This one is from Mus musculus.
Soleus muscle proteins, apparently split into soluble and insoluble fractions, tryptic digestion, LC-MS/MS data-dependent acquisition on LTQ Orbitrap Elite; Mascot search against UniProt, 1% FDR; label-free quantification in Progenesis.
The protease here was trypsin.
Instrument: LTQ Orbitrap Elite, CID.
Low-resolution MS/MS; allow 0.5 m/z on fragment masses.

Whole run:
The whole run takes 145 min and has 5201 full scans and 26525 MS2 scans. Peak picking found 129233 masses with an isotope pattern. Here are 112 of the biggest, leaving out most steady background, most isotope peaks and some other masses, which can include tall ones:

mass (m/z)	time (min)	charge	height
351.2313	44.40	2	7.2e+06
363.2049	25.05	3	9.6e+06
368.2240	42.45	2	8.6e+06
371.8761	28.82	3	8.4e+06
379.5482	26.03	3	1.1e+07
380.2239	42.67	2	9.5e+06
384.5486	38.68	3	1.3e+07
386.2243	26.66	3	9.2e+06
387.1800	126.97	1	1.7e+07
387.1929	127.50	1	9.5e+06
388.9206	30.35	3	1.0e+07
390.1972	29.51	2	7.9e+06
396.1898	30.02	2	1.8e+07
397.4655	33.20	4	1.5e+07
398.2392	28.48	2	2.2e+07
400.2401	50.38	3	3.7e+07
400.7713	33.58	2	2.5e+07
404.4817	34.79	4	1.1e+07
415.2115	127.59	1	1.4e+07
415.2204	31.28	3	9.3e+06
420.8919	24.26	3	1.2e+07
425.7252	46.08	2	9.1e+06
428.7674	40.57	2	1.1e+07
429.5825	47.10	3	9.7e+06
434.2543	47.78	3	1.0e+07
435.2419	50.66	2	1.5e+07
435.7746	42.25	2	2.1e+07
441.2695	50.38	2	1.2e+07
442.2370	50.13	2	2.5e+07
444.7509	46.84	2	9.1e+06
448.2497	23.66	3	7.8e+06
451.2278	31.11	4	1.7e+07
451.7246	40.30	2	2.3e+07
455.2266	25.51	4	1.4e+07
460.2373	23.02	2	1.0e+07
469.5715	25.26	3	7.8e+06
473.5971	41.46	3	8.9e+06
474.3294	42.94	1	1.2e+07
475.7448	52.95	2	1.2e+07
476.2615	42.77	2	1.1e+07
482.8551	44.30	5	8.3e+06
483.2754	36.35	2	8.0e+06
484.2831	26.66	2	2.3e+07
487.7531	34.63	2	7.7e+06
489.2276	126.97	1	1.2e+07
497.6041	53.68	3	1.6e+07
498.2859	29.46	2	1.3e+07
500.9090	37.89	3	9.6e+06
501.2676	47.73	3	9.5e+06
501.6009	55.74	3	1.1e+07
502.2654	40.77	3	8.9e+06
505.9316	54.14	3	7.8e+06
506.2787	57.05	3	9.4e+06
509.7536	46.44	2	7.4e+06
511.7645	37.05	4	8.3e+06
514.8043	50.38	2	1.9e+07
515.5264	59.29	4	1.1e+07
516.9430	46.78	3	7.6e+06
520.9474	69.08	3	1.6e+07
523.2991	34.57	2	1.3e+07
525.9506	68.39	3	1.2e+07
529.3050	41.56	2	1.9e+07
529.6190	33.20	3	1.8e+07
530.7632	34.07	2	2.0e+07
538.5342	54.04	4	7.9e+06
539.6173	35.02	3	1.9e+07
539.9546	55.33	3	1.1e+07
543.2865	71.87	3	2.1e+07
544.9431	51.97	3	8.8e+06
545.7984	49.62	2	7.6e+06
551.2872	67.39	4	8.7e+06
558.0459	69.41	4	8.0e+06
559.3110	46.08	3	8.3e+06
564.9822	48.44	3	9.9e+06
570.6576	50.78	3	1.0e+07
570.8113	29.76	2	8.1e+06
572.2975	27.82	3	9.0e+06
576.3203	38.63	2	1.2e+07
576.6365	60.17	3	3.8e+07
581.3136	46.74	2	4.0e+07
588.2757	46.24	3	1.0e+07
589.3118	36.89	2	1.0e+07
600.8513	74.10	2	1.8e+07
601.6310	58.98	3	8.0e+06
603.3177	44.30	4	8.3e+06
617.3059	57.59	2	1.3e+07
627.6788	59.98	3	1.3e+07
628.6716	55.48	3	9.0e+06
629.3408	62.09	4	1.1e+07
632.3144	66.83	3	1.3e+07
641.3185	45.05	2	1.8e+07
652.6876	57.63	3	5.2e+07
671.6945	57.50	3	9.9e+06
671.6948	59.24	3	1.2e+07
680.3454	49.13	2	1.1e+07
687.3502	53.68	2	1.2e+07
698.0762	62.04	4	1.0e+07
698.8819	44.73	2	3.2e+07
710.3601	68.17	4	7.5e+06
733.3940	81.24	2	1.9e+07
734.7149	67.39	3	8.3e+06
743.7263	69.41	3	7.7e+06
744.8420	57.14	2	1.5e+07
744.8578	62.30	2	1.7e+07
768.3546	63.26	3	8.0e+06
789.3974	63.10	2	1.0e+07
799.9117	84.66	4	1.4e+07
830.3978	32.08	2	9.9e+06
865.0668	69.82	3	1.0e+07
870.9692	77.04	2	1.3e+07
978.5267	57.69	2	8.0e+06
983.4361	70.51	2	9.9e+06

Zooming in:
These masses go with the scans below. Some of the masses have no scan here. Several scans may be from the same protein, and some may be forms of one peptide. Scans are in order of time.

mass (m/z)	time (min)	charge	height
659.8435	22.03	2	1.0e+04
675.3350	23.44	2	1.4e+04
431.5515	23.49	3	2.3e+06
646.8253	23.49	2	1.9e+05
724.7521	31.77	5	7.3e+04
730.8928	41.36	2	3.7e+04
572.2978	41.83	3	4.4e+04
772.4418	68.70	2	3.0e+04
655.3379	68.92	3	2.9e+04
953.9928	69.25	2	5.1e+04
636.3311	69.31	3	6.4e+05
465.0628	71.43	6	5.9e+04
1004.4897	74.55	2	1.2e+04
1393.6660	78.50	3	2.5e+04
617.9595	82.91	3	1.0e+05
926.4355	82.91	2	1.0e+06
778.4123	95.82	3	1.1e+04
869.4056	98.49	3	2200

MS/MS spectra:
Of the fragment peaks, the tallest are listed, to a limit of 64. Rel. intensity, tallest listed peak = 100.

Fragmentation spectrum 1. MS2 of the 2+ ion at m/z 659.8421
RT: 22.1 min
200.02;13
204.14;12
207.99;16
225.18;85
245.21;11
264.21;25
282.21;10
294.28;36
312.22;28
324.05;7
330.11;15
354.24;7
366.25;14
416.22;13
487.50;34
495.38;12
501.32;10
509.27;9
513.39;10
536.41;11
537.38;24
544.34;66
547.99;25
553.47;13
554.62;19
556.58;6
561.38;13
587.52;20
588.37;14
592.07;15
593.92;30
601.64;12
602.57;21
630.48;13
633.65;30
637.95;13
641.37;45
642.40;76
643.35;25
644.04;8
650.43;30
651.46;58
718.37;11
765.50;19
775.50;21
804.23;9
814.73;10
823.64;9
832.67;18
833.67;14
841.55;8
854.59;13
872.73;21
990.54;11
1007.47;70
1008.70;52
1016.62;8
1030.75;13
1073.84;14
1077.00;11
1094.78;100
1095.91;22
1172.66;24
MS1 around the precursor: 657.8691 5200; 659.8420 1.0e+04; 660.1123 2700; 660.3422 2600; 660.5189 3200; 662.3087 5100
Marked peaks:
225.18	b2
294.28	b3-H2O
312.22	b3
487.50	y4
536.41	b5-H2O
537.38	b5-NH3 or b9 2+
547.99	y9 2+
602.57	y5
650.43	prec-H2O 2+
765.50	y6
832.67	b7
1007.47	y8
1094.78	y9
1095.91	y9 isotope
1172.66	b10
Best hit: SHSGK[Carbamidomethyl]YDLQVK [0.70]; something unlisted [0.30]

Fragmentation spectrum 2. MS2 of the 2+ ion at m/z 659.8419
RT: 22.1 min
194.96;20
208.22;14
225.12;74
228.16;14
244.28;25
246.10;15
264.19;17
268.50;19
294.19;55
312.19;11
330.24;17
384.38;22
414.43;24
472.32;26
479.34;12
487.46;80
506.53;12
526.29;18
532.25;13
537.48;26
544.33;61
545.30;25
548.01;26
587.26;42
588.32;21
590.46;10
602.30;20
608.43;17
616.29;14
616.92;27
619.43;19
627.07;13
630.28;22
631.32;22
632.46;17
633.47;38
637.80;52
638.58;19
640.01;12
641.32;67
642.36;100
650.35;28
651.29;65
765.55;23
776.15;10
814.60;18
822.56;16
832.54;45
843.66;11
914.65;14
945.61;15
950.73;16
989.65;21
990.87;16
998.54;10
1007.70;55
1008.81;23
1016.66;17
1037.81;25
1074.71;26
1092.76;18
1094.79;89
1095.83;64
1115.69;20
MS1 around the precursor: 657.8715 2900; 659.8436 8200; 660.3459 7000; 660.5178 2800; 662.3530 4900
Marked peaks:
225.12	b2
294.19	b3-H2O
312.19	b3
487.46	y4
548.01	y9 2+
651.29	prec-H2O 2+
765.55	y6
832.54	b7
945.61	b8
950.73	y7
989.65	y8-H2O
1007.70	y8
1008.81	y8 isotope
1094.79	y9
1095.83	y9 isotope
Best hit: SHSGK[Carbamidomethyl]YDLQVK [0.45]; SHSGKYD[Carbamidomethyl]LQVK [0.25]; something unlisted [0.30]
These differ only in where the modification sits.

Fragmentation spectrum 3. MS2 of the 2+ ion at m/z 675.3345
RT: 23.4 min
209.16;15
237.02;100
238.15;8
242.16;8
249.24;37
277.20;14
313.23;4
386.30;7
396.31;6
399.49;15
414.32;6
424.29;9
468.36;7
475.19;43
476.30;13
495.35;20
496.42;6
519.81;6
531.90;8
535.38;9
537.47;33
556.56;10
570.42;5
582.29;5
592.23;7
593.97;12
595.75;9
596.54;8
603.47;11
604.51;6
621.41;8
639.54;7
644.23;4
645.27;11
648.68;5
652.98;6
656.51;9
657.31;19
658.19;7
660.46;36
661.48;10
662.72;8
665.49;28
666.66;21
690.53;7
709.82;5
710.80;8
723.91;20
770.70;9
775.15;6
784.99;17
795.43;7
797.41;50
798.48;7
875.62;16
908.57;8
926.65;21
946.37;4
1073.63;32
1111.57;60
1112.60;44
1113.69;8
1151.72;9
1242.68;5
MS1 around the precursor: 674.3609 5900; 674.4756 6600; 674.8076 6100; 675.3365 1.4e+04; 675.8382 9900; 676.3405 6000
Marked peaks: none
Best hit: no peptide assigned

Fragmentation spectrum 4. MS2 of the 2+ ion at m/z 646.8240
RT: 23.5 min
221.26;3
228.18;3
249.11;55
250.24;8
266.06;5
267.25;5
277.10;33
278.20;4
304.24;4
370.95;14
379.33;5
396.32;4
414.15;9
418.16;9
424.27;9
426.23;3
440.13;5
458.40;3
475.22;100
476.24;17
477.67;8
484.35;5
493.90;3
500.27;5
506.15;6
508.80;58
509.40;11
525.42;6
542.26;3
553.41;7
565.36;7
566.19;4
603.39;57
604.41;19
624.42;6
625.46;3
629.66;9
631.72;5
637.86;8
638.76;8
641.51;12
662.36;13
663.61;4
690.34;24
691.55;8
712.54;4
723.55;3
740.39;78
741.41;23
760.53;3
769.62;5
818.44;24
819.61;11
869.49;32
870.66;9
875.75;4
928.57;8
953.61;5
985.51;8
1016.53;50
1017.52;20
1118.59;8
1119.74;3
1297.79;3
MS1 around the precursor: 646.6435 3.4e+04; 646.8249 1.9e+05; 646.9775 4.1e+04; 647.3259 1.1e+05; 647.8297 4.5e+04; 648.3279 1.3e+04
Marked peaks:
249.11	a2
277.10	b2
304.24	y2
370.95	y6 2+
396.32	a3
418.16	y3
424.27	b3
475.22	y4
476.24	y4 isotope
508.80	y8 2+
525.42	a4
553.41	b4
565.36	y9 2+
603.39	y5
604.41	y5 isotope
637.86	prec-H2O 2+
662.36	a5
690.34	b5
740.39	y6
741.41	y6 isotope
818.44	b6
819.61	b6 isotope
869.49	y7
870.66	y7 isotope
1016.53	y8
1017.52	y8 isotope
1118.59	b9
1119.74	b9 isotope
Best hit: YIFEHKGNER [0.99]

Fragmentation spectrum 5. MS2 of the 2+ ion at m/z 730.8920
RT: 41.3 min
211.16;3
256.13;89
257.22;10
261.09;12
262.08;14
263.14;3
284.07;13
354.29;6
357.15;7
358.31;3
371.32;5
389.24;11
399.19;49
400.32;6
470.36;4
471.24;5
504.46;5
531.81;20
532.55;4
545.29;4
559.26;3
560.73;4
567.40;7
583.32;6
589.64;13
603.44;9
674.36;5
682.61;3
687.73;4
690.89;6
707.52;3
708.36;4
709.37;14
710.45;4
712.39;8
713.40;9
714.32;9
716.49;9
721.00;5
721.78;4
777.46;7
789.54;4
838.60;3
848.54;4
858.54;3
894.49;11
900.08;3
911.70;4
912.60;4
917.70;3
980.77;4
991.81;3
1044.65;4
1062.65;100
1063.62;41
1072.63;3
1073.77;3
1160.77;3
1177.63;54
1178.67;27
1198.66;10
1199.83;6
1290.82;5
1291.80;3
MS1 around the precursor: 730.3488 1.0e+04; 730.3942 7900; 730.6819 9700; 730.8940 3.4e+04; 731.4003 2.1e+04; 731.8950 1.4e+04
Marked peaks:
256.13	a2
261.09	y3
284.07	b2
389.24	y4
399.19	b3
400.32	b3 isotope
504.46	y5
531.81	y10 2+
567.40	b5
589.64	y11 2+
603.44	y6
712.39	b6-H2O
713.40	y7-H2O
858.54	b7
894.49	y8
1062.65	y10
1063.62	y10 isotope
1072.63	b9
1177.63	y11
1178.67	y11 isotope
1290.82	y12
1291.80	y12 isotope
Best hit: [Carbamidomethyl]-ILDPAYQVDKGGK [0.65]; something unlisted [0.35]

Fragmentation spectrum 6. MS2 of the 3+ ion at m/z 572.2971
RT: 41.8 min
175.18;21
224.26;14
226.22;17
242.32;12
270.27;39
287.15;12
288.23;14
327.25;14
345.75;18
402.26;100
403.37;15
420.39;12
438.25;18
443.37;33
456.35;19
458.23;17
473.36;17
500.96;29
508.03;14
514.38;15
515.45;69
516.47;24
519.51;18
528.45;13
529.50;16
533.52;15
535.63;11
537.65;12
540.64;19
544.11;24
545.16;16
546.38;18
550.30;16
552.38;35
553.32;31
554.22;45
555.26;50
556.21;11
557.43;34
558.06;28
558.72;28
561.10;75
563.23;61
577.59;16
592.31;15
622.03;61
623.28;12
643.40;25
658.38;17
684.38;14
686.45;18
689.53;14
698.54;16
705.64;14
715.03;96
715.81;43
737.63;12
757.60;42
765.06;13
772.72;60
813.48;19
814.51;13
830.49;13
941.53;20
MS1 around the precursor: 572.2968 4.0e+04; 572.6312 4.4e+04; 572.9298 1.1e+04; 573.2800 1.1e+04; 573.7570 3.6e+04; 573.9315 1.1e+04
Marked peaks:
175.18	y1
270.27	y2-H2O
287.15	b2
288.23	y2
327.25	b3-NH3
402.26	y3
403.37	y3 isotope
443.37	y7 2+
458.23	y11 3+
473.36	b4
500.96	y8 2+
515.45	y4
516.47	y4 isotope
557.43	y9 2+
622.03	y10 2+
643.40	y5
686.45	y11 2+
757.60	y6
772.72	y13 2+
830.49	b7
Best hit: [Carbamyl]-KDGEEIDKNQINIR [0.45]; K[Carbamyl]DGEEIDKNQINIR [0.45]
These differ only in where the modification sits.

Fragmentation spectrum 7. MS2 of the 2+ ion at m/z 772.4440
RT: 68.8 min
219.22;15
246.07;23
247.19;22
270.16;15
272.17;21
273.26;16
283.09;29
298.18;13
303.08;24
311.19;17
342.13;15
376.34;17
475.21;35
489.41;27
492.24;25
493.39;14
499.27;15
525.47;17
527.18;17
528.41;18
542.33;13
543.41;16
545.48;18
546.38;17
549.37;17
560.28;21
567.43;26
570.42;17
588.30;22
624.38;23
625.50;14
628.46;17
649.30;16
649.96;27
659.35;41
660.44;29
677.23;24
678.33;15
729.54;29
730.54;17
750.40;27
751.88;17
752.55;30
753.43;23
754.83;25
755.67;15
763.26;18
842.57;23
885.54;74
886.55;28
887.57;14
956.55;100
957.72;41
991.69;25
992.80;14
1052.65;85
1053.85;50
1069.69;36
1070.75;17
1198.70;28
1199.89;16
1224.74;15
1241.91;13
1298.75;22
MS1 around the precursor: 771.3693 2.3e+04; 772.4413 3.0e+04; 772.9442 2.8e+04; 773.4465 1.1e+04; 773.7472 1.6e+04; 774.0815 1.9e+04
Marked peaks:
219.22	a2
246.07	y2
247.19	b2
475.21	b4
545.48	y4
560.28	a5
570.42	b5-H2O
588.30	b5
659.35	b6
885.54	y7
886.55	y7 isotope
956.55	y8
957.72	y8 isotope
1052.65	y9-NH3
1069.69	y9
1070.75	y9 isotope
1198.70	y10
1199.89	y10 isotope
1298.75	b11
Best hit: FVVELADPKLE[Carbamidomethyl]VK [0.40]; FVVELADPK[Carbamidomethyl]LEVK [0.25]; something unlisted [0.35]
These differ only in where the modification sits.

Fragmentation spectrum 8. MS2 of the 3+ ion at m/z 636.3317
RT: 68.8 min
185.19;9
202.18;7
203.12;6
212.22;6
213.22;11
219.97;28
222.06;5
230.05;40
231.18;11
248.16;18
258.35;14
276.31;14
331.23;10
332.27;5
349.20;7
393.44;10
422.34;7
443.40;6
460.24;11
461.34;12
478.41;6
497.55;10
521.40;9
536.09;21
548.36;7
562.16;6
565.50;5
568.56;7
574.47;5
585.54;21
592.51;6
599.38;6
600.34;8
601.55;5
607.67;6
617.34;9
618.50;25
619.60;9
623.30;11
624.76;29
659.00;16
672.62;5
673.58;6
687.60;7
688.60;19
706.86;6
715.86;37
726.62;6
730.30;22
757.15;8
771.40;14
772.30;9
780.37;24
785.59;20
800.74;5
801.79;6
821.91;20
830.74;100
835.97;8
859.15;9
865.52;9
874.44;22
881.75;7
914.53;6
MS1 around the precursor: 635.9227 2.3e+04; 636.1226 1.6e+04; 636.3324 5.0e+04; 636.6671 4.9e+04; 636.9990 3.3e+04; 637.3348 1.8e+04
Marked peaks:
230.05	b2-H2O
248.16	y2 or b2
331.23	b3-H2O
349.20	b3
393.44	y7 2+
460.24	b4-H2O or y4-H2O
461.34	y4-NH3
497.55	b8 2+
536.09	y9 2+
585.54	y10 2+
659.00	y11 2+ or b11 2+
688.60	y6
715.86	y12 2+ or b12 2+
780.37	y13 2+
785.59	y7
830.74	y14 2+ or b14 2+
874.44	y15 2+
914.53	y8
Best hit: C[Carbamidomethyl]STELFVREPPIMVTK [0.99]

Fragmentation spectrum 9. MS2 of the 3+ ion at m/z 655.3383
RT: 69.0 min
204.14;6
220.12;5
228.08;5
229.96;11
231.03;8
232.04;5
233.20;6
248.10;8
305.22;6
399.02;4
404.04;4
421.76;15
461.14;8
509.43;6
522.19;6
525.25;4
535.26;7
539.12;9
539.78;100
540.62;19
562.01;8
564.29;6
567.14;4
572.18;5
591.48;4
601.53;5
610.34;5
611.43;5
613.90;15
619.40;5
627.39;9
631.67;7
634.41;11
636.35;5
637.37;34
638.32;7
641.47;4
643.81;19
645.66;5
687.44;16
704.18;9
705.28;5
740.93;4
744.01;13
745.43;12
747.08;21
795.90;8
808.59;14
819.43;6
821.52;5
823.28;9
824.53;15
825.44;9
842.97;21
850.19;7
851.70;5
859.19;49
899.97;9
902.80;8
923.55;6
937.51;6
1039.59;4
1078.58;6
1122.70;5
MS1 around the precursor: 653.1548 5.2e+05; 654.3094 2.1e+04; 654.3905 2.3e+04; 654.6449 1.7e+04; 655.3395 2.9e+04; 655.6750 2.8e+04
Marked peaks: none
Best hit: not identified

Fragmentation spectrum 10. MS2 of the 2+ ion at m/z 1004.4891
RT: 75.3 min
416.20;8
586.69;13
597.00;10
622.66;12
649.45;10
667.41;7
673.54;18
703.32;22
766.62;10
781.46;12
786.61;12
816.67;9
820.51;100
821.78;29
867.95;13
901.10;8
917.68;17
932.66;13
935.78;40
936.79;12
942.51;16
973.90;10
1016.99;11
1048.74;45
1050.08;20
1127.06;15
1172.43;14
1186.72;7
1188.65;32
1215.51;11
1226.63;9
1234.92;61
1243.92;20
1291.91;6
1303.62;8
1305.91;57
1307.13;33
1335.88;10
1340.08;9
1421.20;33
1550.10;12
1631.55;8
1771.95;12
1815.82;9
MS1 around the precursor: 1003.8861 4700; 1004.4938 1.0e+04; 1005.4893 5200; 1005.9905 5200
Marked peaks:
586.69	y5
673.54	y6
703.32	b7
766.62	y14-H2O 2+
820.51	y7
917.68	y8-H2O or b18 2+
932.66	y17 2+
935.78	y8
936.79	y8 isotope
942.51	b10-H2O
1048.74	y9
1188.65	b12
1234.92	y11
1305.91	y12
1335.88	b13
1421.20	y13
1550.10	y14
Best hit: SGEGQEDAGELDFSGLLKR [0.99]

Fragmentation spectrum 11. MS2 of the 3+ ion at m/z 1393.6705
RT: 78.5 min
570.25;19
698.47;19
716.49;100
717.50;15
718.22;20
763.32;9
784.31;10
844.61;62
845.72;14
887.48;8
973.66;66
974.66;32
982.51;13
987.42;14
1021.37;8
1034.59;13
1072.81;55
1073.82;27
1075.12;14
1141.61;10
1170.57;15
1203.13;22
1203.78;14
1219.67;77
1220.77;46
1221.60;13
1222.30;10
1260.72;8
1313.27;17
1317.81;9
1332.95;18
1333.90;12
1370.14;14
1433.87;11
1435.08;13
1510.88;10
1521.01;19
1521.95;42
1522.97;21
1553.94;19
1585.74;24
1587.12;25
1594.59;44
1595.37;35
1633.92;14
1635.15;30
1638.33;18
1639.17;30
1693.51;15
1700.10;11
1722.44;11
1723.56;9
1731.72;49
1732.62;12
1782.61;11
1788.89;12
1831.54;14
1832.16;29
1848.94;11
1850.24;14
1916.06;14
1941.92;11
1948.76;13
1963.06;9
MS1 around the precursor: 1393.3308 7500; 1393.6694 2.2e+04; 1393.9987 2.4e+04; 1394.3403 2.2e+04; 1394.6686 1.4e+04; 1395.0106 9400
Marked peaks:
698.47	y7-H2O
716.49	y7
717.50	y7 isotope
844.61	y8
845.72	y8 isotope
973.66	y9
974.66	y9 isotope
1072.81	y10
1073.82	y10 isotope
1075.12	y20 2+
1141.61	b11-H2O
1203.13	y22 2+
1219.67	y11
1220.77	y11 isotope
1260.72	y23 2+
1332.95	y12
1333.90	y12 isotope
1433.87	y13
1510.88	y28 2+
1521.01	y14
1594.59	y30 2+ or b30-H2O 2+
1633.92	y15
1638.33	y31 2+
1731.72	y33 2+
1831.54	y35 2+
1848.94	y17
Best hit: DSEWSLGESPAGGEEQDKQNAN[Deamidated]SQLSTLFVEKPQTGSVK [0.40]; DSEWSLGESPAGGEEQDKQN[Deamidated]ANSQLSTLFVEKPQTGSVK [0.30]; DSEWSLGESPAGGEEQDKQNANSQ[Deamidated]LSTLFVEKPQTGSVK [0.10]; something unlisted [0.20]
These differ only in where the modification sits.

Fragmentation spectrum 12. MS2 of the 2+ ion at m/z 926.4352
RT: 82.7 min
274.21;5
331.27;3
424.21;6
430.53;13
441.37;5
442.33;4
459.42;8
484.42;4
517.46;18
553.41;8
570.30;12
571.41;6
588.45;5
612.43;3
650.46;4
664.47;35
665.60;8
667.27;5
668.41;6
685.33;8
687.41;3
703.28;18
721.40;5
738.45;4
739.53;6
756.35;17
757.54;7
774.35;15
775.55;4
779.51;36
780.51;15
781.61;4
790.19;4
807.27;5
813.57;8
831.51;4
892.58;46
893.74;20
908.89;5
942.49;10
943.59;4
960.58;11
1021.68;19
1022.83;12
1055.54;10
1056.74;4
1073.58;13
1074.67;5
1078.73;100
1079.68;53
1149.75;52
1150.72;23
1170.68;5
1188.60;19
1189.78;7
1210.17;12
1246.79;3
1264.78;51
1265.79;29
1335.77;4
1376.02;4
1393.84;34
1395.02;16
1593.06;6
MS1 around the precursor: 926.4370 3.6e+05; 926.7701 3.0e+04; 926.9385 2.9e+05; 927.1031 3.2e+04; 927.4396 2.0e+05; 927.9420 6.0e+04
Against scan 10, this peptide measures about 156.11 Da lighter. Recurring here: that scan's b7, b12 and b13. Moved by the same mass: that scan's y5 to 430.53 (y4 here), y6 to 517.46 (y5 here), y7 to 664.47 (y6 here), y8 to 779.51 (y7 here), y9 to 892.58 (y8 here).
Marked peaks:
274.21	b3
331.27	b4
430.53	y4
441.37	b5-H2O
459.42	b5
517.46	y5
570.30	b6-H2O
588.45	b6
664.47	y6
665.60	y6 isotope
685.33	b7-H2O
703.28	b7
756.35	b8-H2O
757.54	b8-H2O isotope
774.35	b8
779.51	y7
780.51	y7 isotope
790.19	y15 2+
813.57	b9-H2O
831.51	b9
892.58	y8
893.74	y8 isotope
942.49	b10-H2O
960.58	b10
1021.68	y9
1022.83	y9 isotope
1055.54	b11-H2O
1056.74	b11-H2O isotope
1073.58	b11
1074.67	b11 isotope
1078.73	y10
1079.68	y10 isotope
1149.75	y11
1150.72	y11 isotope
1170.68	b12-H2O
1188.60	b12
1189.78	b12 isotope
1246.79	y12-H2O
1264.78	y12
1265.79	y12 isotope
1335.77	b13
1393.84	y13
1395.02	y13 isotope
Best hit: SGEGQEDAGELDFSGLLK [0.99]

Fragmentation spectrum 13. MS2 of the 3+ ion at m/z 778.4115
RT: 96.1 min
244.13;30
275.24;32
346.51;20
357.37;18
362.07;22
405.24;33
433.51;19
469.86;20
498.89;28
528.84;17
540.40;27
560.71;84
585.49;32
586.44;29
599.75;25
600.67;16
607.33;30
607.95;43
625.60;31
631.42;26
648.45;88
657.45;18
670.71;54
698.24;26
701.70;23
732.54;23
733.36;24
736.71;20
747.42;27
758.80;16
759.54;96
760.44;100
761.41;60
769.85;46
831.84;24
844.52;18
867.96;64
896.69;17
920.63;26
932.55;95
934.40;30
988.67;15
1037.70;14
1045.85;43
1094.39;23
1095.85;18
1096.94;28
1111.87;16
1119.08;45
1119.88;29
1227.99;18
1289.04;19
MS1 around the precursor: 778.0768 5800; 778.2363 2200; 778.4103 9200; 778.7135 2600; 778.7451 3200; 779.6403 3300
Marked peaks:
244.13	y2
357.37	y3
498.89	b9 2+
540.40	b5
599.75	y5 or b11-NH3 2+
607.95	b11 2+
670.71	y6
769.85	y7
988.67	b18 2+
Best hit: SDVTHKQLSAFGEYVAEILPK isolated at M+1 [0.85]; something unlisted [0.15]

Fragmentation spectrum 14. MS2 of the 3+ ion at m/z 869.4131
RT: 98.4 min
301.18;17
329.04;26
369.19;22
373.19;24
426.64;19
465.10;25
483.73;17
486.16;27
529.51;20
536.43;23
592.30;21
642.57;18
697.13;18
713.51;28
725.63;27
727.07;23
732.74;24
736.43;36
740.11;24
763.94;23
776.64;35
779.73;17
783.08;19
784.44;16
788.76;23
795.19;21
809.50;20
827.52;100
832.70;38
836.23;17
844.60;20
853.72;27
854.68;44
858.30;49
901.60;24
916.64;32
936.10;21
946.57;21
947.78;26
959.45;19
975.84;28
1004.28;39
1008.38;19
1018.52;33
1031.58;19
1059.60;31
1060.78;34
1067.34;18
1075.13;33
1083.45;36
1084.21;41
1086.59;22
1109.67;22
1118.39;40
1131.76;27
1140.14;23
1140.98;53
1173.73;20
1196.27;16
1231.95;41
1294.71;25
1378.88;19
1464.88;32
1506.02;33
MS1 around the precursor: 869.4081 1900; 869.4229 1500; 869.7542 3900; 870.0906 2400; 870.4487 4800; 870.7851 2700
Marked peaks:
369.19	y3-H2O
486.16	b4 or y4
592.30	b10 2+
795.19	b13 2+
901.60	b15 2+
916.64	y16 2+
936.10	b16-H2O 2+
1060.78	y18 2+ or b18 2+
Best hit: DLKERMAHAMNEYPDSC[Carbamidomethyl]AVLVR isolated at M+1 [0.35]; something unlisted [0.65]

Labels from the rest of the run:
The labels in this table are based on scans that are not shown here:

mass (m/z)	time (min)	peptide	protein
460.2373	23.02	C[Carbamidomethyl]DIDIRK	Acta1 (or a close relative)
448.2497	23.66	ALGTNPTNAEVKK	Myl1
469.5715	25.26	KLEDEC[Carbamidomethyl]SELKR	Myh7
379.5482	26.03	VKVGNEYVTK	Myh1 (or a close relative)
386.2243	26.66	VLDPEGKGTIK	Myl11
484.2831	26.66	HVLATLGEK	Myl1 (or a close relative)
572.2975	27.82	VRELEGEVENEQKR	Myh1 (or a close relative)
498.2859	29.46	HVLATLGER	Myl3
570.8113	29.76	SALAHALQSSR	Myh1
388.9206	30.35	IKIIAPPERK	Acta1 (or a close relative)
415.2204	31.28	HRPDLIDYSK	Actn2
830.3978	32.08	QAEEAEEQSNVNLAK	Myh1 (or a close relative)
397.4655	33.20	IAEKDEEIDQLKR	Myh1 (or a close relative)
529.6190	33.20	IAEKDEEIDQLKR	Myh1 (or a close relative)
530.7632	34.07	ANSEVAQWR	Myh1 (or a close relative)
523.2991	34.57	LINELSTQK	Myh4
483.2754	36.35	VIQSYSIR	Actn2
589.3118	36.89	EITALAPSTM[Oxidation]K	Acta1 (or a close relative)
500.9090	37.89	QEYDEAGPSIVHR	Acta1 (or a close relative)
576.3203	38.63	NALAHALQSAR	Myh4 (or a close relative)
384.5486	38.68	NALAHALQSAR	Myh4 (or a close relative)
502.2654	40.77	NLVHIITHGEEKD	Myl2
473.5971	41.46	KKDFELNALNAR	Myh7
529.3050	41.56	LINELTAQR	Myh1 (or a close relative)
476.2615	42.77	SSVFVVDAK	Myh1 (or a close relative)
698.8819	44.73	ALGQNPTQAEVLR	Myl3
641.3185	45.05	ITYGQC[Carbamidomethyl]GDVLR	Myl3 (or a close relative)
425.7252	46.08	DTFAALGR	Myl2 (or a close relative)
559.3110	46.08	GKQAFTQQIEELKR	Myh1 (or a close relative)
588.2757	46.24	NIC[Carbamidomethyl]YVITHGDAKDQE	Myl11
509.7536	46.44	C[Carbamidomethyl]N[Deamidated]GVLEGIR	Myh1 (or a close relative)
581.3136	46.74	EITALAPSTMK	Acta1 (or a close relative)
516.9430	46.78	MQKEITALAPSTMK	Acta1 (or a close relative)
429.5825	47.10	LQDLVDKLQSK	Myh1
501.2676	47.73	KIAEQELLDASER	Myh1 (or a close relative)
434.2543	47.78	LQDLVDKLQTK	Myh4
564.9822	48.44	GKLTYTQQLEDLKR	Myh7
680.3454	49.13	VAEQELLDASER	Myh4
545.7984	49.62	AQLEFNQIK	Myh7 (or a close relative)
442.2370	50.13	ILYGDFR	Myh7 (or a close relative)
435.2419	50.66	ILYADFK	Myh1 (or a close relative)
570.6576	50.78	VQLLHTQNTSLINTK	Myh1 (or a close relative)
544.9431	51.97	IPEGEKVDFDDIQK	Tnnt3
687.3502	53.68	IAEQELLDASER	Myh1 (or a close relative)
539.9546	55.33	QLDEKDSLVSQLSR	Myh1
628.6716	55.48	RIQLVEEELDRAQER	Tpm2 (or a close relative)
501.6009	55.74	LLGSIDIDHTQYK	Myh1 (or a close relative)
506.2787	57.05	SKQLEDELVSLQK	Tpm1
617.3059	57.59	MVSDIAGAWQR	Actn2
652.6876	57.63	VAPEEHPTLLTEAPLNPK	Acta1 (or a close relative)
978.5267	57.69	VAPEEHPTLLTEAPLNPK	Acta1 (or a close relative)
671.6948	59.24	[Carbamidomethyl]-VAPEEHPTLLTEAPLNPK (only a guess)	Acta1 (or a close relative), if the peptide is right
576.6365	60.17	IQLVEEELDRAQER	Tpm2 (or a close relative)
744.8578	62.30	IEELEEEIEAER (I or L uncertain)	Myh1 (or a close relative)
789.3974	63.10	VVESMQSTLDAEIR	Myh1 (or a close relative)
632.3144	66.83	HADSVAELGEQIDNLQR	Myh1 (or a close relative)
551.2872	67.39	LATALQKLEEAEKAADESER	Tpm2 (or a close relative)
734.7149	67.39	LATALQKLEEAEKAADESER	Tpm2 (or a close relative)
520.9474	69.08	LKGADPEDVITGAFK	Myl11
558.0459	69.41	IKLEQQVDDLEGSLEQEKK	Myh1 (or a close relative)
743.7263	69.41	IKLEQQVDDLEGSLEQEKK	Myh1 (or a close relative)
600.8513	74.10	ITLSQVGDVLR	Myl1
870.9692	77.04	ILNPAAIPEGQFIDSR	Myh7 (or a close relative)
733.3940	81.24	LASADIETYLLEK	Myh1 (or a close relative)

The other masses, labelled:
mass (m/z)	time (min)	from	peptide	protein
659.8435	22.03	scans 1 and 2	SHSGK[Carbamidomethyl]YDLQVK (uncertain)	Mybpc1, if the peptide is right
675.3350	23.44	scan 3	unlabelled	-
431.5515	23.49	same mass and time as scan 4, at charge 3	YIFEHKGNER	Mybpc1
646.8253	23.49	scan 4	YIFEHKGNER	Mybpc1
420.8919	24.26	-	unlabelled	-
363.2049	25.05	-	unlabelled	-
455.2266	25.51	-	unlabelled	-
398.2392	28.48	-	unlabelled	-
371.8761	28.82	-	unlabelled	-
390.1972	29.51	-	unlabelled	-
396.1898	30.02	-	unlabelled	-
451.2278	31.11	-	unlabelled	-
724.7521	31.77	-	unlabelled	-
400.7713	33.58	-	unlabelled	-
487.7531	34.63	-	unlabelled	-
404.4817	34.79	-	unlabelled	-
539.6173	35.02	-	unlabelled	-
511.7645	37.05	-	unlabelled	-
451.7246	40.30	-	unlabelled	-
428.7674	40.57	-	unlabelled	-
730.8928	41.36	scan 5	[Carbamidomethyl]-ILDPAYQVDKGGK (uncertain)	Mybpc1, if the peptide is right
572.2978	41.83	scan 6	[Carbamyl]-KDGEEIDKNQINIR (site uncertain)	Mybpc1
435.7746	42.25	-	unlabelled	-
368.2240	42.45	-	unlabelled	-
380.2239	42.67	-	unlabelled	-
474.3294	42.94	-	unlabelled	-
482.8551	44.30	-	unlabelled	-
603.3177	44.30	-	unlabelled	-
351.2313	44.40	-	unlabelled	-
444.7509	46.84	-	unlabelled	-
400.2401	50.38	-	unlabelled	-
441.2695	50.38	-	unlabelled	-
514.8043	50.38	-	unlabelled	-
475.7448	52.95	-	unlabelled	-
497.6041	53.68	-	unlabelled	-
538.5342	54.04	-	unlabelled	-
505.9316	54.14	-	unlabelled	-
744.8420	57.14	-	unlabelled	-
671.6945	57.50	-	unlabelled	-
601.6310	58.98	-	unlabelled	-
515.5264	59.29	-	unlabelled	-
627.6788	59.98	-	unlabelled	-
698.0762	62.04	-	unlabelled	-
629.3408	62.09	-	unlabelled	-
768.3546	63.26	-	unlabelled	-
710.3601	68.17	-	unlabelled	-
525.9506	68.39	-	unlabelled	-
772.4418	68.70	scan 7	FVVELADPKLE[Carbamidomethyl]VK (only a guess)	Mybpc1, if the peptide is right
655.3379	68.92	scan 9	unlabelled	-
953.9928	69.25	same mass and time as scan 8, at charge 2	C[Carbamidomethyl]STELFVREPPIMVTK	Mybpc1
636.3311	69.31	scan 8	C[Carbamidomethyl]STELFVREPPIMVTK	Mybpc1
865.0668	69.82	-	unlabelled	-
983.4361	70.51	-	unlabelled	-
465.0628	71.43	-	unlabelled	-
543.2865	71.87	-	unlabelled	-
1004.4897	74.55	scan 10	SGEGQEDAGELDFSGLLKR	Mybpc1
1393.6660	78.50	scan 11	DSEWSLGESPAGGEEQDKQNAN[Deamidated]SQLSTLFVEKPQTGSVK (only a guess)	a variant or close relative of Mybpc1, if the peptide is right
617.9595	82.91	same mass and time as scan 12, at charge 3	SGEGQEDAGELDFSGLLK	Mybpc1
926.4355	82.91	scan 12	SGEGQEDAGELDFSGLLK	Mybpc1
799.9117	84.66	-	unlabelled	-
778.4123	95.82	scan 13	SDVTHKQLSAFGEYVAEILPK isolated at M+1	Ndufs3
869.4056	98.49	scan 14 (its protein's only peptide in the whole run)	DLKERMAHAMNEYPDSC[Carbamidomethyl]AVLVR isolated at M+1 (only a guess)	Apip, if the peptide is right (rests on one peptide)
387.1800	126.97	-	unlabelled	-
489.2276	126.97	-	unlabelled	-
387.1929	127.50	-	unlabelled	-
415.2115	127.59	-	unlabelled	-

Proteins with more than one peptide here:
- Scans 4, 6, 8, 10 and 12: 5 peptides of Myosin-binding protein C, slow-type (Mybpc1, A0A571BEN1). These scans cover residues 165-183, 285-294, 318-333 and 844-857 of its 1139 residues. Scans 1, 2, 5, 7 and 11 may belong here too.